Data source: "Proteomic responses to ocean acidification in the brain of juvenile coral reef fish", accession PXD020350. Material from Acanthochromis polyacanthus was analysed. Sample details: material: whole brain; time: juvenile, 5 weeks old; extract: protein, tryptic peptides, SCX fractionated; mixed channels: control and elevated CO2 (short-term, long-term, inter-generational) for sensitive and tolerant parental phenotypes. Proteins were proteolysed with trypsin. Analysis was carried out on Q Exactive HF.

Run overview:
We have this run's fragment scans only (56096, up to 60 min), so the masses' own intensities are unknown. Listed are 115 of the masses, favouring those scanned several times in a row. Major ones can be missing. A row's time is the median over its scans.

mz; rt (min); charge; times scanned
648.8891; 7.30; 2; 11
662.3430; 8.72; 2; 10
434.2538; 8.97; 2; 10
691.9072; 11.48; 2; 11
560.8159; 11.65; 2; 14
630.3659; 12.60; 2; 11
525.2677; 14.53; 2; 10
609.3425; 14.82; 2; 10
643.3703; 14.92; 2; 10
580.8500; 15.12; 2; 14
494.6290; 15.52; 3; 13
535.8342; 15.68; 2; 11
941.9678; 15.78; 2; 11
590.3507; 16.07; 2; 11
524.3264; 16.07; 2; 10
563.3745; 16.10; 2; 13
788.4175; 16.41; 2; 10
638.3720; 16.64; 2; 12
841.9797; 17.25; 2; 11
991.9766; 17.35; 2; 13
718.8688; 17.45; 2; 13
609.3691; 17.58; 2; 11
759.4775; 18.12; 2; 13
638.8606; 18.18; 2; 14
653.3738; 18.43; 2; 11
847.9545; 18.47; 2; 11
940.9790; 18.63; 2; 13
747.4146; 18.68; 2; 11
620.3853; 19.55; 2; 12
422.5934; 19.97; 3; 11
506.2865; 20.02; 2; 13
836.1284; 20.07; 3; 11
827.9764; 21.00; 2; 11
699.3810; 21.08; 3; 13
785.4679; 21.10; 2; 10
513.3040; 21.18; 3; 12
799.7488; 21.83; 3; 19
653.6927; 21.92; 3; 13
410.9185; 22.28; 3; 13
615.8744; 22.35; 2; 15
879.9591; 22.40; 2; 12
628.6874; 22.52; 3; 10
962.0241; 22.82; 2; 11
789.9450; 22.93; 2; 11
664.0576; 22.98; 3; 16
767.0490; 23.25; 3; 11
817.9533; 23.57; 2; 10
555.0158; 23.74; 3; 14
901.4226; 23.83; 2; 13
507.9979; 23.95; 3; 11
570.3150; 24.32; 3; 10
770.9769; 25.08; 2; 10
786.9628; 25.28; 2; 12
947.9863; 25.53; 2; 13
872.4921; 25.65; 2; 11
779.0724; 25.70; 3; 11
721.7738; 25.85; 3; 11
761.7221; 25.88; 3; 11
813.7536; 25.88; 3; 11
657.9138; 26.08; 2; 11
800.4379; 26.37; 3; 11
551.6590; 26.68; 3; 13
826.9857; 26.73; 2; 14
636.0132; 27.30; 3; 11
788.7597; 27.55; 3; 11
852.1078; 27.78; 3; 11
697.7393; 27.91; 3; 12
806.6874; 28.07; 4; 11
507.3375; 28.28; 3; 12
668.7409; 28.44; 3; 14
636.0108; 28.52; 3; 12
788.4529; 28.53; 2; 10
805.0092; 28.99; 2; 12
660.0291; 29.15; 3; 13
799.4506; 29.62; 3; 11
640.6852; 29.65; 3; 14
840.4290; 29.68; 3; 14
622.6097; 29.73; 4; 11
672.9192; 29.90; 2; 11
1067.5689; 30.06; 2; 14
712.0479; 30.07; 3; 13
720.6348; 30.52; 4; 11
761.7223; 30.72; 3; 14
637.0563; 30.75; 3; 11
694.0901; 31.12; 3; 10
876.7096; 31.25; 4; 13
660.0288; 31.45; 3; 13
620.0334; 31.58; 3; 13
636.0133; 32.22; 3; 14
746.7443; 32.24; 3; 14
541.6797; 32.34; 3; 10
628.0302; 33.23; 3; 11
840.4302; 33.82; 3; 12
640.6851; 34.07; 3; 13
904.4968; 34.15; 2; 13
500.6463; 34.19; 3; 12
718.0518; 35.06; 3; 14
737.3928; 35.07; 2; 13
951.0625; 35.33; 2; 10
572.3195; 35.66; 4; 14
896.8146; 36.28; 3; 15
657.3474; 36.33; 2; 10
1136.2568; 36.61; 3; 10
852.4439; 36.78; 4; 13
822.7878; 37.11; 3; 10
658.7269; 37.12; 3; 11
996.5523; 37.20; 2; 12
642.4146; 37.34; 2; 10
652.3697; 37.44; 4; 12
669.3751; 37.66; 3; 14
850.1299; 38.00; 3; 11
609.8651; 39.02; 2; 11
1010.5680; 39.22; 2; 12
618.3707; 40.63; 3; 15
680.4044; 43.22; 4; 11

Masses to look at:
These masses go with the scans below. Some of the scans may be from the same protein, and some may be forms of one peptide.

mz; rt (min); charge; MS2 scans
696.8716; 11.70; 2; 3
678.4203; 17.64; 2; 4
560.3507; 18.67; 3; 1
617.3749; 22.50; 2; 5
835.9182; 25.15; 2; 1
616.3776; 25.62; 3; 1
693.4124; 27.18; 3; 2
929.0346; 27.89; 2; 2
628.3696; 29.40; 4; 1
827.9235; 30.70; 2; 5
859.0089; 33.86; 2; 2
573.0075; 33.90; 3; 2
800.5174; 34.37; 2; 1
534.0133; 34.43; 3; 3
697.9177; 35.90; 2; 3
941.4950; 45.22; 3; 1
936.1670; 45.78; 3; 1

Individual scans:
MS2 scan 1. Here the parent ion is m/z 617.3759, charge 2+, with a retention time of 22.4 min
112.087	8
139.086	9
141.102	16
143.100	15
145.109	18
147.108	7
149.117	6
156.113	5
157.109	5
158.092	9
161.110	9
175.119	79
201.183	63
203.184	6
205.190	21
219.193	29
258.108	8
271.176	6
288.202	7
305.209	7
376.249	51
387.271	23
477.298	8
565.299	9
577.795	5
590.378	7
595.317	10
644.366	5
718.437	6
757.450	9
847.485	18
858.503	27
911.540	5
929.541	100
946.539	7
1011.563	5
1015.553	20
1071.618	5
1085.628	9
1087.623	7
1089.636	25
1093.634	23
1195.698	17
Ions assigned: 175.12 (y1); 288.20 (y2); 387.27 (y3); 644.37 (y5); 757.45 (y6); 858.50 (y7); 376.25 (b1); 477.30 (b2); 590.38 (b3); 718.44 (b4); 847.49 (b5); 946.54 (b6); 157.11 (y1-H2O); 158.09 (y1-NH3); 271.18 (y2-NH3); 258.11 (internal QE); 112.09 (immonium R-NH3); 305.21 (tag ion)
Ranking:
1) [iTRAQ8plex]-ATIQEVLR | very high

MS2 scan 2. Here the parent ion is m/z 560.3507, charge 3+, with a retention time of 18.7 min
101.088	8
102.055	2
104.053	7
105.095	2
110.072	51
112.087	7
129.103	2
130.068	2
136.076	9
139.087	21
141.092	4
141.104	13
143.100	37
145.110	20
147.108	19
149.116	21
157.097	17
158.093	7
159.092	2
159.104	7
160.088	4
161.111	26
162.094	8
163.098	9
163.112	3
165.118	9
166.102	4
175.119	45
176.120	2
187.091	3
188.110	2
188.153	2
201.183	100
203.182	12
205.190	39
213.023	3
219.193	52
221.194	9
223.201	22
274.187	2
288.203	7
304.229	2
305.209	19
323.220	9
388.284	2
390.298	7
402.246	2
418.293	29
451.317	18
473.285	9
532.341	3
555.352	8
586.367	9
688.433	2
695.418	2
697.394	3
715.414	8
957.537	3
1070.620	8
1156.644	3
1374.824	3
Ions assigned: 175.12 (y1); 288.20 (y2); 402.25 (y3); 473.29 (y4); 586.37 (y5); 715.41 (y6); 418.29 (b1); 532.34 (b2); 158.09 (y1-NH3); 697.39 (y6-H2O); 1374.82 (b7-NH3); 390.30 (a1); 102.06 (immonium E); 112.09 (immonium R-NH3)
Ranking:
1) [iTRAQ8plex]-INK[iTRAQ8plex]ELANIR | very high

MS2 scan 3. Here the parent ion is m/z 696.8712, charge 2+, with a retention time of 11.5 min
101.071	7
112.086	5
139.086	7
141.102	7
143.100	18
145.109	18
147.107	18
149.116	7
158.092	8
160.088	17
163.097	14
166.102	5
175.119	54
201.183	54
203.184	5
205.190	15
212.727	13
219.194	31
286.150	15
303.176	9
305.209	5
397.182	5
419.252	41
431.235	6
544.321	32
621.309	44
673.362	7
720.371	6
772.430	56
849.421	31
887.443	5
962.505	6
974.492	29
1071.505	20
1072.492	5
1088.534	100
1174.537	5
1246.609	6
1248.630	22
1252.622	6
Ions assigned: 175.12 (y1); 303.18 (y2); 431.24 (y3); 544.32 (y4); 673.36 (y5); 772.43 (y6); 887.44 (y7); 974.49 (y8); 419.25 (b1); 621.31 (b3); 720.37 (b4); 849.42 (b5); 962.51 (b6); 158.09 (y1-NH3); 286.15 (y2-NH3); 101.07 (immonium Q); 112.09 (immonium R-NH3); 305.21 (tag ion)
Ranking:
1) [iTRAQ8plex]-NSDVELQQR | very high

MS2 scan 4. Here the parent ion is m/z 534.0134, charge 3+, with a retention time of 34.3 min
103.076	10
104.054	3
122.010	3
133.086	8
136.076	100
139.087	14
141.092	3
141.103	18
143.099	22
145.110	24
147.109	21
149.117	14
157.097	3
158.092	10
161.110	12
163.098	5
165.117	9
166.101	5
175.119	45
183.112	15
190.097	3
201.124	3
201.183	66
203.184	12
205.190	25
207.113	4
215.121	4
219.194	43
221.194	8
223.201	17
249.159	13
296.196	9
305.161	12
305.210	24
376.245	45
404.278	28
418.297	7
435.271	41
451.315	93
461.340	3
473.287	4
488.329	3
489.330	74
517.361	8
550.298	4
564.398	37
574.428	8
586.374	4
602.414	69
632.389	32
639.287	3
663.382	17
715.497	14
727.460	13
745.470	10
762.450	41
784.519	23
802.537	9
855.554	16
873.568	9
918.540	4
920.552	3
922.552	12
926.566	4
Ions assigned: 451.32 (y1); 564.40 (y2); 727.46 (y3); 376.25 (b1); 489.33 (b2); 602.41 (b3); 715.50 (b4); 873.57 (b6); 784.52 (b5-H2O); 855.55 (b6-H2O); 461.34 (a2); 183.11 (internal LS-H2O); 201.12 (internal LS); 136.08 (immonium Y); 305.21 (tag ion)
Ranking:
1) [iTRAQ8plex]-ALLLSAYIK[iTRAQ8plex] | very high

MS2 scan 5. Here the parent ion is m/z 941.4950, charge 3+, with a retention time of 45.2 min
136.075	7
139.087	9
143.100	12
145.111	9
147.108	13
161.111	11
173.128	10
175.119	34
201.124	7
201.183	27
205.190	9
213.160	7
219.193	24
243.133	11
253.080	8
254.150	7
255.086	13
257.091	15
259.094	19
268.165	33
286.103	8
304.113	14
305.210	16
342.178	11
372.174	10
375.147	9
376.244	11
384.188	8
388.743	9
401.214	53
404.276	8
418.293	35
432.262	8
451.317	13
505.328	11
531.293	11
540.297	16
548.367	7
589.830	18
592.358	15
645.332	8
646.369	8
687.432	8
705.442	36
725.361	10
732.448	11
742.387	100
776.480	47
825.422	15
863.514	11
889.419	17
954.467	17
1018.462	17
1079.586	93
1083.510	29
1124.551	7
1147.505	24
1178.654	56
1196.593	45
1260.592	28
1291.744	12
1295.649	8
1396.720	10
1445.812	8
Ions assigned: 175.12 (y1); 401.21 (y3); 645.33 (y5); 742.39 (y6); 889.42 (y7); 1018.46 (y8); 1147.51 (y9); 1260.59 (y10); 418.29 (b1); 505.33 (b2); 592.36 (b3); 705.44 (b4); 776.48 (b5); 863.51 (b6); 1079.59 (b8); 1178.65 (b9); 1291.74 (b10); 384.19 (y3-NH3); 725.36 (y6-NH3); 825.42 (y7-CH4SO); 954.47 (y8-CH4SO); 1083.51 (y9-CH4SO); 1196.59 (y10-CH4SO); 687.43 (b4-H2O); 1445.81 (b12-H2O); 173.13 (internal SI-CO); 201.12 (internal SI); 213.16 (internal VL); 243.13 (internal LE); 259.09 (internal EE); 286.10 (internal STD-H2O); 304.11 (internal STD); 342.18 (internal PPF); 372.17 (internal LEE); 375.15 (internal ASTD); 305.21 (tag ion)
Ranking:
1) [iTRAQ8plex]-LSSIASTDVLATVLEEM[Oxidation]PPFPER | very high

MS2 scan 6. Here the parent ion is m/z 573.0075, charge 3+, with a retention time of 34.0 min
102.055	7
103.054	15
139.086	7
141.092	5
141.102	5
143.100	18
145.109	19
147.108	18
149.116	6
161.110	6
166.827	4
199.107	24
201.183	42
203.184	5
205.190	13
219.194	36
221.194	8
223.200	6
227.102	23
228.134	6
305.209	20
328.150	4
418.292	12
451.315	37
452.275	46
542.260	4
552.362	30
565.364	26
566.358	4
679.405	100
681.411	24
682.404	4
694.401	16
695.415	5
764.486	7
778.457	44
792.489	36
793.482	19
Ions assigned: 451.32 (y1); 552.36 (y2); 681.41 (y3); 778.46 (y4); 452.28 (b1); 565.36 (b2); 679.41 (b3); 792.49 (b4); 199.11 (internal PE-CO); 227.10 (internal PE); 228.13 (internal IN); 328.15 (internal PET); 102.06 (immonium E); 305.21 (tag ion)
Ranking:
1) [iTRAQ8plex]-FINLFPETK[iTRAQ8plex] | very high

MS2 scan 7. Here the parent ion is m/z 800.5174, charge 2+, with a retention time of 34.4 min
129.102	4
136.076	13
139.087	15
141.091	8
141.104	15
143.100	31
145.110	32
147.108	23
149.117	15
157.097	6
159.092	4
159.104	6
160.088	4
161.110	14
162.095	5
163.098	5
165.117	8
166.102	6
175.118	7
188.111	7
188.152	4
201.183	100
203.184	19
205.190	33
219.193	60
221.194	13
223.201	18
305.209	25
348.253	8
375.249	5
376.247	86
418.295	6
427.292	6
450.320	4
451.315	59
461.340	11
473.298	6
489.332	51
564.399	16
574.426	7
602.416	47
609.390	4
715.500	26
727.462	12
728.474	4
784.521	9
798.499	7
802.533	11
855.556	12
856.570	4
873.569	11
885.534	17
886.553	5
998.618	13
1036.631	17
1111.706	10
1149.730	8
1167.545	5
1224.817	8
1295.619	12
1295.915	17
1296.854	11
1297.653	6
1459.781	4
The same neutral mass as scan 4, at another charge and at about the same time. Shared peaks include scan 4's b1, b2, b3, b4, b6, y1, y2 and y3.
Ions assigned: 451.32 (y1); 564.40 (y2); 727.46 (y3); 798.50 (y4); 885.53 (y5); 998.62 (y6); 1111.71 (y7); 376.25 (b1); 489.33 (b2); 602.42 (b3); 715.50 (b4); 802.53 (b5); 873.57 (b6); 1036.63 (b7); 784.52 (b5-H2O); 855.56 (b6-H2O); 348.25 (a1); 461.34 (a2); 574.43 (a3); 427.29 (internal LLLS); 136.08 (immonium Y); 305.21 (tag ion)
Ranking:
1) [iTRAQ8plex]-ALLLSAYIK[iTRAQ8plex] | very high

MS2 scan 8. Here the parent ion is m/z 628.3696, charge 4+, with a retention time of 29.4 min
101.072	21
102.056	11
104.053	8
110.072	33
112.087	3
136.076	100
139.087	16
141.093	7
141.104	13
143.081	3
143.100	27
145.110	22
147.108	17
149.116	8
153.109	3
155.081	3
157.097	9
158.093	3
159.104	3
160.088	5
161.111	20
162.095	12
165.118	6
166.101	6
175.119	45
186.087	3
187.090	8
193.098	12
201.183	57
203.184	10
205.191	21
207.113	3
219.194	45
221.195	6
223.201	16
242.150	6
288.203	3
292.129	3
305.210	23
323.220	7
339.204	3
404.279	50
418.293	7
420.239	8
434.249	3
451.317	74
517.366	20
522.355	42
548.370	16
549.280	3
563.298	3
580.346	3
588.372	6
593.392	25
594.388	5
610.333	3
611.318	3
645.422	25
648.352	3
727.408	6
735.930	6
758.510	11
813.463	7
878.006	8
Ions assigned: 451.32 (y1); 522.36 (y2); 593.39 (y3); 404.28 (b1); 517.37 (b2); 645.42 (b3); 758.51 (b4); 735.93 (b10^2); 878.01 (b13^2); 292.13 (internal GYA); 101.07 (immonium Q); 112.09 (immonium R-NH3); 136.08 (immonium Y); 305.21 (tag ion)
Ranking:
1) [iTRAQ8plex]-VIQIVINRDDVQGYAAK[iTRAQ8plex] | very high

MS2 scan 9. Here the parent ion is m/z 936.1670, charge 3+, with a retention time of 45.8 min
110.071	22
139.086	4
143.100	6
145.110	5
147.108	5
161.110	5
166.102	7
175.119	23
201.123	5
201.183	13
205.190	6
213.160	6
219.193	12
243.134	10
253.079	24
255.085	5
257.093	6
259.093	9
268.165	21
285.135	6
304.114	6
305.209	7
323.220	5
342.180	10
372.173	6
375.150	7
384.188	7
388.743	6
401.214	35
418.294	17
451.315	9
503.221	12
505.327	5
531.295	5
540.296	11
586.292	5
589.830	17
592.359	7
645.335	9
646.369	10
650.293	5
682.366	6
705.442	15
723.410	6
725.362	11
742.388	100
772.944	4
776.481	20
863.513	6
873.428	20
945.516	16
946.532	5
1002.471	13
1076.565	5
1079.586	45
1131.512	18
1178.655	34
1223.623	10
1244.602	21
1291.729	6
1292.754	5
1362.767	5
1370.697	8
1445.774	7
Compared with scan 5, the neutral mass is about 15.98 Da lighter. Shared peaks include scan 5's b6, b8, b9, b10, y1, y3, y5 and y6. Moved by the same mass: that scan's y7 to 873.43, y8 to 1002.47, y9 to 1131.51, y10 to 1244.60.
Ions assigned: 175.12 (y1); 401.21 (y3); 645.34 (y5); 742.39 (y6); 873.43 (y7); 1002.47 (y8); 1131.51 (y9); 1244.60 (y10); 418.29 (b1); 505.33 (b2); 592.36 (b3); 705.44 (b4); 776.48 (b5); 863.51 (b6); 1079.59 (b8); 1178.66 (b9); 1291.73 (b10); 1362.77 (b11); 384.19 (y3-NH3); 725.36 (y6-NH3); 201.12 (internal SI); 213.16 (internal VL); 243.13 (internal LE); 259.09 (internal EE); 304.11 (internal STD); 342.18 (internal PPF); 372.17 (internal LEE); 375.15 (internal ASTD)
Ranking:
1) [iTRAQ8plex]-LSSIASTDVLATVLEEMPPFPER | very high

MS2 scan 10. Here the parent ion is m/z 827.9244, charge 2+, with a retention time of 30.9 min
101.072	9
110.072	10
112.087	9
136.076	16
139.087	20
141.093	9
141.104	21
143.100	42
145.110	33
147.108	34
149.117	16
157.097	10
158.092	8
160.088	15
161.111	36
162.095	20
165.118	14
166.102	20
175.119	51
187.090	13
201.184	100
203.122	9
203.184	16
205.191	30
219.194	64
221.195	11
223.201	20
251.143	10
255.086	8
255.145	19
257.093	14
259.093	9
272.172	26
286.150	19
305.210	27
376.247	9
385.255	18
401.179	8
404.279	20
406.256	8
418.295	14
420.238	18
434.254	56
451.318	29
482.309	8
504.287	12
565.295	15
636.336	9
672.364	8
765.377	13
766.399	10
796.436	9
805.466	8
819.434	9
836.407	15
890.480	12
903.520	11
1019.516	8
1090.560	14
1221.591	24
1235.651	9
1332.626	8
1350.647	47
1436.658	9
Ions assigned: 175.12 (y1); 272.17 (y2); 385.26 (y3); 672.36 (y6); 819.43 (y7); 890.48 (y8); 1019.52 (y9); 1090.56 (y10); 1221.59 (y11); 434.25 (b1); 565.30 (b2); 636.34 (b3); 765.38 (b4); 836.41 (b5); 158.09 (y1-NH3); 255.15 (y2-NH3); 406.26 (a1); 112.09 (immonium R-NH3); 305.21 (tag ion)
Ranking:
1) [iTRAQ8plex]-EMAEAFASEIPR | very high

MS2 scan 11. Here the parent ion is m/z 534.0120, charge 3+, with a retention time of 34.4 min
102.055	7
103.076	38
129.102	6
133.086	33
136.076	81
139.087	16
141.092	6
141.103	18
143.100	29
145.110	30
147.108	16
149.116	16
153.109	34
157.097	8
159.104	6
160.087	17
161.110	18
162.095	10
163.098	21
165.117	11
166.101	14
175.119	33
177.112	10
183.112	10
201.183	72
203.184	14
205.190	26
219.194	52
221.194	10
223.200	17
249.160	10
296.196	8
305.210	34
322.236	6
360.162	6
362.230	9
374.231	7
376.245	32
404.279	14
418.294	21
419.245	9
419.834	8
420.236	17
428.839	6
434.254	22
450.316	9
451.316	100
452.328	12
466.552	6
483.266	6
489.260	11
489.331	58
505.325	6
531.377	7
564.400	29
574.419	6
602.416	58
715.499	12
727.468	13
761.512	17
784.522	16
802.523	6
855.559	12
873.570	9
Same precursor as scan 4 and at about the same time. Recurring here: scan 4's b1, b2, b3, b4, b6, y1, y2 and y3.
Ions assigned: 451.32 (y1); 564.40 (y2); 727.47 (y3); 376.25 (b1); 489.33 (b2); 602.42 (b3); 715.50 (b4); 802.52 (b5); 873.57 (b6); 784.52 (b5-H2O); 855.56 (b6-H2O); 574.42 (a3); 136.08 (immonium Y); 305.21 (tag ion)
Ranking:
1) [iTRAQ8plex]-ALLLSAYIK[iTRAQ8plex] | very high

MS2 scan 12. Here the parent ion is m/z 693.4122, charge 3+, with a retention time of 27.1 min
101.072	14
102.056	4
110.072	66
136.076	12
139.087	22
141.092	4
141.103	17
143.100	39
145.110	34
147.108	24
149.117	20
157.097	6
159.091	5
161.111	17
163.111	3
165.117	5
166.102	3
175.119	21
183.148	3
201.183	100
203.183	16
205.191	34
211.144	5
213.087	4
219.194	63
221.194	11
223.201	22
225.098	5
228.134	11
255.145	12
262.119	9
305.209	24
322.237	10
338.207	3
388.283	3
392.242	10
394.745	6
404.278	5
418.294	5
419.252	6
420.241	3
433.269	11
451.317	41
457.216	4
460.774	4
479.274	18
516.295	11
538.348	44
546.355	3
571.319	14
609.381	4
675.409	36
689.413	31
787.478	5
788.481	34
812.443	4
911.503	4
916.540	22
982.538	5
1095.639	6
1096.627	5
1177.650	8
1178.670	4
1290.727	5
Ions assigned: 451.32 (y1); 538.35 (y2); 675.41 (y3); 338.21 (y3^2); 394.75 (y4^2); 392.24 (b1); 479.27 (b2); 689.41 (b4); 788.48 (b5); 916.54 (b6); 1177.65 (b8); 1290.73 (b9); 101.07 (immonium Q); 110.07 (immonium H); 305.21 (tag ion)
Ranking:
1) [iTRAQ8plex]-SSPLVQFNLLHSK[iTRAQ8plex] | very high

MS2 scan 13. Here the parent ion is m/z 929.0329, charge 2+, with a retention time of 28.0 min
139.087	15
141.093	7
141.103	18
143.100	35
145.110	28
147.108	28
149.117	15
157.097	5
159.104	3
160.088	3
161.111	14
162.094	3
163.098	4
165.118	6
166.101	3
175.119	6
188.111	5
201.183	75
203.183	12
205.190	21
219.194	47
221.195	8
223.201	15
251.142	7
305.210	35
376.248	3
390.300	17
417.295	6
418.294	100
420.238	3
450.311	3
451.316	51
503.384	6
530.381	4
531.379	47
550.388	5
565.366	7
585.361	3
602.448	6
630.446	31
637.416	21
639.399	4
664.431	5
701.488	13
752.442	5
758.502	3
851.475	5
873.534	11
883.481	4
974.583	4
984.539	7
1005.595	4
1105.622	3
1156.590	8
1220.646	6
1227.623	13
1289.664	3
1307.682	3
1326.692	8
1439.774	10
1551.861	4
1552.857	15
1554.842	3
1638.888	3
Ions assigned: 451.32 (y1); 550.39 (y2); 637.42 (y3); 752.44 (y4); 883.48 (y5); 984.54 (y6); 1156.59 (y8); 1227.62 (y9); 1326.69 (y10); 1439.77 (y11); 418.29 (b1); 531.38 (b2); 630.45 (b3); 701.49 (b4); 758.50 (b5); 873.53 (b6); 974.58 (b7); 1105.62 (b8); 1220.65 (b9); 1307.68 (b10); 1289.66 (b10-H2O); 390.30 (a1); 503.38 (a2); 602.45 (a3); 305.21 (tag ion)
Ranking:
1) [iTRAQ8plex]-ILVAGDTMDSVK[iTRAQ8plex] | very high

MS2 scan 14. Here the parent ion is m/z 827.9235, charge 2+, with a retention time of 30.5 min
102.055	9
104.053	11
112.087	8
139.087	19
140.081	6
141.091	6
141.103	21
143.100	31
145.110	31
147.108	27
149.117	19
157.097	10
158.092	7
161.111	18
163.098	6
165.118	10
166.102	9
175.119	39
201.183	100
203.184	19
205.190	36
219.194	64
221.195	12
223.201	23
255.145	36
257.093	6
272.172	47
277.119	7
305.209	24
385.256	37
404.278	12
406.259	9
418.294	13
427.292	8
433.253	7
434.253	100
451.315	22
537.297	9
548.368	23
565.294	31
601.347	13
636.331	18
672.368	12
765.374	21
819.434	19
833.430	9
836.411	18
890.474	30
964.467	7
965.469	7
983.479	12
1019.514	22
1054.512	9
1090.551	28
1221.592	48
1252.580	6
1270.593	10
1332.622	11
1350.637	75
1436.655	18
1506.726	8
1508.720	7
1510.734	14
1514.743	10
The same precursor as scan 10 and at about the same time. Recurring here: that scan's y2, y3, y6, y7, y8, y9, y10 and y11.
Ions assigned: 175.12 (y1); 272.17 (y2); 385.26 (y3); 672.37 (y6); 819.43 (y7); 890.47 (y8); 1019.51 (y9); 1090.55 (y10); 1221.59 (y11); 434.25 (b1); 565.29 (b2); 636.33 (b3); 765.37 (b4); 836.41 (b5); 983.48 (b6); 1054.51 (b7); 1270.59 (b9); 158.09 (y1-NH3); 255.15 (y2-NH3); 965.47 (b6-H2O); 1252.58 (b9-H2O); 406.26 (a1); 537.30 (a2); 102.06 (immonium E); 104.05 (immonium M); 112.09 (immonium R-NH3)
Ranking:
1) [iTRAQ8plex]-EMAEAFASEIPR | very high

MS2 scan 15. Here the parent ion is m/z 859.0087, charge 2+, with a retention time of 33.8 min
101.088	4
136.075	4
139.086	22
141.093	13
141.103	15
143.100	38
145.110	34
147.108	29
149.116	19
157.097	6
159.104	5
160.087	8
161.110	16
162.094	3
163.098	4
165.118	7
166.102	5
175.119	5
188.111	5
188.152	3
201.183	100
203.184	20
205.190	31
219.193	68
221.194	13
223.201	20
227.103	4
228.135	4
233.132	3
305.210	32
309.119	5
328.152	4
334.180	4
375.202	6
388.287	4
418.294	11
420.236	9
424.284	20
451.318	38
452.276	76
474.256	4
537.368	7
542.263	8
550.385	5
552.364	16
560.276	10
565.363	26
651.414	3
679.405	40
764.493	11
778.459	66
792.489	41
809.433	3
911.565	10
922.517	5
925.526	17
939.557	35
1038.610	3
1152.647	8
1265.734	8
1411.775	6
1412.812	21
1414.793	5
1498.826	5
The same neutral mass as scan 6, in a different charge state and at about the same time. Shared peaks include scan 6's b1, b2, b3, b4, y1, y2 and y4.
Ions assigned: 451.32 (y1); 552.36 (y2); 778.46 (y4); 925.53 (y5); 1038.61 (y6); 1152.65 (y7); 1265.73 (y8); 452.28 (b1); 565.36 (b2); 679.41 (b3); 792.49 (b4); 939.56 (b5); 424.28 (a1); 537.37 (a2); 651.41 (a3); 764.49 (a4); 911.57 (a5); 328.15 (internal PET); 375.20 (internal NLF); 305.21 (tag ion)
Ranking:
1) [iTRAQ8plex]-FINLFPETK[iTRAQ8plex] | very high

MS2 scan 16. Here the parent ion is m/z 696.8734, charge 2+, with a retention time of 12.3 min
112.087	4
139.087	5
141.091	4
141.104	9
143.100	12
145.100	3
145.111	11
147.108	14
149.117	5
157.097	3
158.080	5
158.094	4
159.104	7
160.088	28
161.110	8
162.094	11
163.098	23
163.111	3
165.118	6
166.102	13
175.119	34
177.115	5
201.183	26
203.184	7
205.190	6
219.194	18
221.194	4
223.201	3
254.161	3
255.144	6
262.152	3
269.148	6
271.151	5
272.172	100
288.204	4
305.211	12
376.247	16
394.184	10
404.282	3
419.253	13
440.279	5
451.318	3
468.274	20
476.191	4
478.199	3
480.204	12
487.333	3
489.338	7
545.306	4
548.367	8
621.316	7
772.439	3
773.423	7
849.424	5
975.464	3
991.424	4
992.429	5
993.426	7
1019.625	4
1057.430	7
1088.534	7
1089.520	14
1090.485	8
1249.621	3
Same precursor as scan 3. Shared peaks include that scan's b1, b3, b5, y1 and y6.
Ions assigned: 175.12 (y1); 772.44 (y6); 419.25 (b1); 621.32 (b3); 849.42 (b5); 158.09 (y1-NH3); 112.09 (immonium R-NH3); 305.21 (tag ion)
Ranking:
1) [iTRAQ8plex]-NSDVELQQR | high

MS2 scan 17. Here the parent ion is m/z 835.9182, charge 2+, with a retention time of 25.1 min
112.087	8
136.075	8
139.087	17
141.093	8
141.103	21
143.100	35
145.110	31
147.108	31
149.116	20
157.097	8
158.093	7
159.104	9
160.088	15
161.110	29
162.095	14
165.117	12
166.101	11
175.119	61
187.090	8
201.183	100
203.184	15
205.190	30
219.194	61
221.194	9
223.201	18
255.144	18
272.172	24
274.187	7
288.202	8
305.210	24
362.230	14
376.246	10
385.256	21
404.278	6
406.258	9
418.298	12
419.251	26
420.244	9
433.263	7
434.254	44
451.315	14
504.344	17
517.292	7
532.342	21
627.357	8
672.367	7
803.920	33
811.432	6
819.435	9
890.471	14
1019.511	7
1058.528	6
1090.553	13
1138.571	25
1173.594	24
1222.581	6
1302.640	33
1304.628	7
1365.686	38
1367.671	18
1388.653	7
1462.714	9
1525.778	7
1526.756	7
Relative to scan 10, this peptide measures about 15.99 Da heavier. Recurring here: that scan's y1, y2, y3, y6, y7, y8, y9 and y10.
Ions assigned: 175.12 (y1); 272.17 (y2); 385.26 (y3); 672.37 (y6); 819.44 (y7); 890.47 (y8); 1019.51 (y9); 1090.55 (y10); 434.25 (b1); 158.09 (y1-NH3); 255.14 (y2-NH3); 1173.59 (y11-CH4SO); 517.29 (b2-CH4SO); 1222.58 (b9-CH4SO); 406.26 (a1); 803.92 (precursor-CH4SO^2); 112.09 (immonium R-NH3); 305.21 (tag ion)
Ranking:
1) [iTRAQ8plex]-EM[Oxidation]AEAFASEIPR | very high

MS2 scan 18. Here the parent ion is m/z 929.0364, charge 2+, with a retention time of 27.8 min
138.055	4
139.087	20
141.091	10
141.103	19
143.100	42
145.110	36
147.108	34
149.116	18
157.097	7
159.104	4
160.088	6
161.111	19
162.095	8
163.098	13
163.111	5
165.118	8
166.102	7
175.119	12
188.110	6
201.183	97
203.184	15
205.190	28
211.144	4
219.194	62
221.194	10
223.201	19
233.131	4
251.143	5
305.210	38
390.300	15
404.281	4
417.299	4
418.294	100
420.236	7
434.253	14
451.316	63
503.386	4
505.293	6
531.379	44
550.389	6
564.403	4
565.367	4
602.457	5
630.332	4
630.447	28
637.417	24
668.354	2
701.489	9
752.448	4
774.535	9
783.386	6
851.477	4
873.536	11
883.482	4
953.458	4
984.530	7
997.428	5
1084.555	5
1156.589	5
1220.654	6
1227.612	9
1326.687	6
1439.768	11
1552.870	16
Same precursor as scan 13 and at about the same time. Shared peaks include that scan's y3, y4, y5, y6, y8, y9, y10 and y11.
Ions assigned: 451.32 (y1); 550.39 (y2); 637.42 (y3); 752.45 (y4); 883.48 (y5); 984.53 (y6); 1156.59 (y8); 1227.61 (y9); 1326.69 (y10); 1439.77 (y11); 418.29 (b1); 531.38 (b2); 630.45 (b3); 701.49 (b4); 873.54 (b6); 1220.65 (b9); 390.30 (a1); 503.39 (a2); 602.46 (a3); 305.21 (tag ion)
Ranking:
1) [iTRAQ8plex]-ILVAGDTMDSVK[iTRAQ8plex] | very high

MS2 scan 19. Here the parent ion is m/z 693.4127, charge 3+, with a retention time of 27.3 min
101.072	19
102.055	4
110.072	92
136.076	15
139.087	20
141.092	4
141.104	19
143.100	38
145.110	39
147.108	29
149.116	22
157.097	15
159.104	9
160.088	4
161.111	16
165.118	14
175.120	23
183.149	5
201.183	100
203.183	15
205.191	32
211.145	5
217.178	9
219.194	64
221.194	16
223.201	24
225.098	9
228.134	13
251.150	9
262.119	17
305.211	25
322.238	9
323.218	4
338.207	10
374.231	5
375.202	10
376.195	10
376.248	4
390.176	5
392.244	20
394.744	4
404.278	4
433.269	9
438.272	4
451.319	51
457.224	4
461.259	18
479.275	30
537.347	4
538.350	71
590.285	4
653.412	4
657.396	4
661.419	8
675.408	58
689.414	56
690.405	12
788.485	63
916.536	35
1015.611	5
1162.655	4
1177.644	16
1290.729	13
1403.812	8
The same precursor as scan 12 and at about the same time. The peaks in common include that scan's b6, b8, b9, y1, y2, y3, y3^2 and y4^2.
Ions assigned: 451.32 (y1); 538.35 (y2); 675.41 (y3); 338.21 (y3^2); 394.74 (y4^2); 1015.61 (y6); 392.24 (b1); 479.28 (b2); 689.41 (b4); 788.49 (b5); 916.54 (b6); 1177.64 (b8); 1290.73 (b9); 1403.81 (b10); 657.40 (y3-H2O); 461.26 (b2-H2O); 661.42 (a4); 183.15 (internal PL-CO); 211.15 (internal PL); 225.10 (internal HS); 228.13 (internal VQ); 251.15 (internal LH); 262.12 (internal FN); 375.20 (internal VQF); 390.18 (internal QFN); 438.27 (internal PLVQ); 101.07 (immonium Q); 110.07 (immonium H); 305.21 (tag ion)
Ranking:
1) [iTRAQ8plex]-SSPLVQFNLLHSK[iTRAQ8plex] | very high

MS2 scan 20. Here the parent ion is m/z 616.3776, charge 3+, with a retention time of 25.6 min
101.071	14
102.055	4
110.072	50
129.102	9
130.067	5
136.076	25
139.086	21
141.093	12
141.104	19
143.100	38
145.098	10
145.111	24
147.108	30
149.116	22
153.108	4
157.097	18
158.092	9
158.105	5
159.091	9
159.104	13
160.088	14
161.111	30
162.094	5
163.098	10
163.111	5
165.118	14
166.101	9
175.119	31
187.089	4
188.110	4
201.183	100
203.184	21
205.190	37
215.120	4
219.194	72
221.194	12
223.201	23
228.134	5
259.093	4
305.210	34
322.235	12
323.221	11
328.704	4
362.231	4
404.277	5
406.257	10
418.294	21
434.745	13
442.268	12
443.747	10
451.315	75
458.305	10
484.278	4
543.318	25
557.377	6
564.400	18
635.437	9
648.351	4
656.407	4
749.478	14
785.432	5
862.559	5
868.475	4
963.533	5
Ions assigned: 451.32 (y1); 564.40 (y2); 635.44 (y3); 749.48 (y4); 862.56 (y5); 406.26 (b1); 543.32 (b2); 656.41 (b3); 328.70 (b3^2); 785.43 (b4); 443.75 (b5^2); 868.48 (b5-H2O); 434.75 (b5-H2O^2); 484.28 (b6-H2O^2); 102.06 (immonium E); 110.07 (immonium H); 305.21 (tag ion)
Ranking:
1) [iTRAQ8plex]-THIETVINALK[iTRAQ8plex] | very high

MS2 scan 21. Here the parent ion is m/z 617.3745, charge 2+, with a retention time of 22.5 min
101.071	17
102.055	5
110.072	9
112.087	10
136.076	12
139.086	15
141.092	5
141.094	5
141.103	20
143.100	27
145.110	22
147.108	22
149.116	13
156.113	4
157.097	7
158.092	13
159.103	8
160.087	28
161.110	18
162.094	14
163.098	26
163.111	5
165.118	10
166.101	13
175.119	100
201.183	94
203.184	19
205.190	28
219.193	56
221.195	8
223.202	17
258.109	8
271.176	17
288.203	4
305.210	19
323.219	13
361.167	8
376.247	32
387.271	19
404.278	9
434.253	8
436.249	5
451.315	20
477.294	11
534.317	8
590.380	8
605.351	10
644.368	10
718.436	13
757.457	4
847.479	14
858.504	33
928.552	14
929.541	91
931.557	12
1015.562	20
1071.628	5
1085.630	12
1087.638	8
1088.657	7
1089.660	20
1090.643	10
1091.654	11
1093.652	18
Same precursor as scan 1 and at about the same time. Recurring here: scan 1's b4, b5, y1, y2, y3, y5, y6 and y7.
Ions assigned: 175.12 (y1); 288.20 (y2); 387.27 (y3); 644.37 (y5); 757.46 (y6); 858.50 (y7); 376.25 (b1); 477.29 (b2); 590.38 (b3); 718.44 (b4); 847.48 (b5); 158.09 (y1-NH3); 271.18 (y2-NH3); 928.55 (b6-H2O); 101.07 (immonium Q); 102.06 (immonium E); 112.09 (immonium R-NH3); 305.21 (tag ion)
Ranking:
1) [iTRAQ8plex]-ATIQEVLR | very high

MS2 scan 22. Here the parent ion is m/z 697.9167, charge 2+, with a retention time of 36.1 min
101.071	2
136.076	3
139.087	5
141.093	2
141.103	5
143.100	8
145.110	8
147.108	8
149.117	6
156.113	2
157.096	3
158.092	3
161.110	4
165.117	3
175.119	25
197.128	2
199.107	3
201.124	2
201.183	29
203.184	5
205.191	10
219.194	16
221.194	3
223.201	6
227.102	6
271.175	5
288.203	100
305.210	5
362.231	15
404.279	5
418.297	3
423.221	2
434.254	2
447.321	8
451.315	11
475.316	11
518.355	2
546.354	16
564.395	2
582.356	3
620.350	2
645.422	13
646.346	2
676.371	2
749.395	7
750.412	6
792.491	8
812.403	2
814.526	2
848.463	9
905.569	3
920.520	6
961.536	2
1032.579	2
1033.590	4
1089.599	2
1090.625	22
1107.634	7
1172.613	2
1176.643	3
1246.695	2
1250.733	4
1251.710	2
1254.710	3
Ions assigned: 175.12 (y1); 288.20 (y2); 750.41 (y6); 920.52 (y8); 1033.59 (y9); 362.23 (b1); 475.32 (b2); 546.35 (b3); 645.42 (b4); 792.49 (b5); 905.57 (b6); 1107.63 (b8); 158.09 (y1-NH3); 271.18 (y2-NH3); 447.32 (a2); 518.36 (a3); 201.12 (internal IS); 305.21 (tag ion)
Ranking:
1) [iTRAQ8plex]-GLAVFISDIR | very high

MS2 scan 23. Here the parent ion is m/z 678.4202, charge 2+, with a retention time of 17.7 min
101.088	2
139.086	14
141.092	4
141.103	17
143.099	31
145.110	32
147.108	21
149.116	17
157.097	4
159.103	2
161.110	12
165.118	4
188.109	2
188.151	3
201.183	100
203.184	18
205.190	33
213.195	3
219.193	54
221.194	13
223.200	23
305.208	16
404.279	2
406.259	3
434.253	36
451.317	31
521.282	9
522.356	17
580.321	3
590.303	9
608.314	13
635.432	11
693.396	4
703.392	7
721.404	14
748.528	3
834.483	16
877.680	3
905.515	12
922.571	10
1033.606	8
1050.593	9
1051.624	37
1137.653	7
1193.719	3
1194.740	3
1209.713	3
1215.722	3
Ions assigned: 451.32 (y1); 522.36 (y2); 635.43 (y3); 748.53 (y4); 922.57 (y6); 434.25 (b1); 521.28 (b2); 608.31 (b3); 721.40 (b4); 834.48 (b5); 905.52 (b6); 590.30 (b3-H2O); 703.39 (b4-H2O); 406.26 (a1); 580.32 (a3); 305.21 (tag ion)
Ranking:
1) [iTRAQ8plex]-ESSILAK[iTRAQ8plex] | very high

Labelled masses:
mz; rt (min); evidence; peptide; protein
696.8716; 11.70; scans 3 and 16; [iTRAQ8plex]-NSDVELQQR; AP-2 complex subunit alpha (A0A3Q1FPB4)
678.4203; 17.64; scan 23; [iTRAQ8plex]-ESSILAK[iTRAQ8plex]; AP-2 complex subunit alpha (A0A3Q1FPB4)
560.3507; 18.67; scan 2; [iTRAQ8plex]-INK[iTRAQ8plex]ELANIR; AP-2 complex subunit alpha (A0A3Q1FPB4)
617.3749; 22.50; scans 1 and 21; [iTRAQ8plex]-ATIQEVLR; AP-2 complex subunit alpha (A0A3Q1FPB4)
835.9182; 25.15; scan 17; [iTRAQ8plex]-EM[Oxidation]AEAFASEIPR; AP-2 complex subunit alpha (A0A3Q1FPB4)
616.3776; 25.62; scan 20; [iTRAQ8plex]-THIETVINALK[iTRAQ8plex]; AP-2 complex subunit alpha (A0A3Q1FPB4)
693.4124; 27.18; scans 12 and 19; [iTRAQ8plex]-SSPLVQFNLLHSK[iTRAQ8plex]; AP-2 complex subunit alpha (A0A3Q1FPB4)
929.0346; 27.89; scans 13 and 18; [iTRAQ8plex]-ILVAGDTMDSVK[iTRAQ8plex]; AP-2 complex subunit alpha (A0A3Q1FPB4)
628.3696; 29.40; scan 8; [iTRAQ8plex]-VIQIVINRDDVQGYAAK[iTRAQ8plex]; AP-2 complex subunit alpha (A0A3Q1FPB4)
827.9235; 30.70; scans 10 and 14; [iTRAQ8plex]-EMAEAFASEIPR; AP-2 complex subunit alpha (A0A3Q1FPB4)
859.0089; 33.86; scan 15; [iTRAQ8plex]-FINLFPETK[iTRAQ8plex]; AP-2 complex subunit alpha (A0A3Q1FPB4)
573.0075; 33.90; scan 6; [iTRAQ8plex]-FINLFPETK[iTRAQ8plex]; AP-2 complex subunit alpha (A0A3Q1FPB4)
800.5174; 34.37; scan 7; [iTRAQ8plex]-ALLLSAYIK[iTRAQ8plex]; AP-2 complex subunit alpha (A0A3Q1FPB4)
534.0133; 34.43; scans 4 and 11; [iTRAQ8plex]-ALLLSAYIK[iTRAQ8plex]; AP-2 complex subunit alpha (A0A3Q1FPB4)
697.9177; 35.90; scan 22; [iTRAQ8plex]-GLAVFISDIR; AP-2 complex subunit alpha (A0A3Q1FPB4)
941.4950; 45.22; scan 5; [iTRAQ8plex]-LSSIASTDVLATVLEEM[Oxidation]PPFPER; AP-2 complex subunit alpha (A0A3Q1FPB4)
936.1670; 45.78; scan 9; [iTRAQ8plex]-LSSIASTDVLATVLEEMPPFPER; AP-2 complex subunit alpha (A0A3Q1FPB4)

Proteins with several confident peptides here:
- Scans 1, 2, 3, 4, 5, 6, 7, 8, 9, 10, 11, 12, 13, 14, 15, 16, 17, 18, 19, 20, 21, 22 and 23: 13 peptides of AP-2 complex subunit alpha (A0A3Q1FPB4). These scans cover residues 12-21, 33-41, 142-165, 368-378, 465-481, 517-529, 539-564, 571-579 and 586-615 of its 937 residues.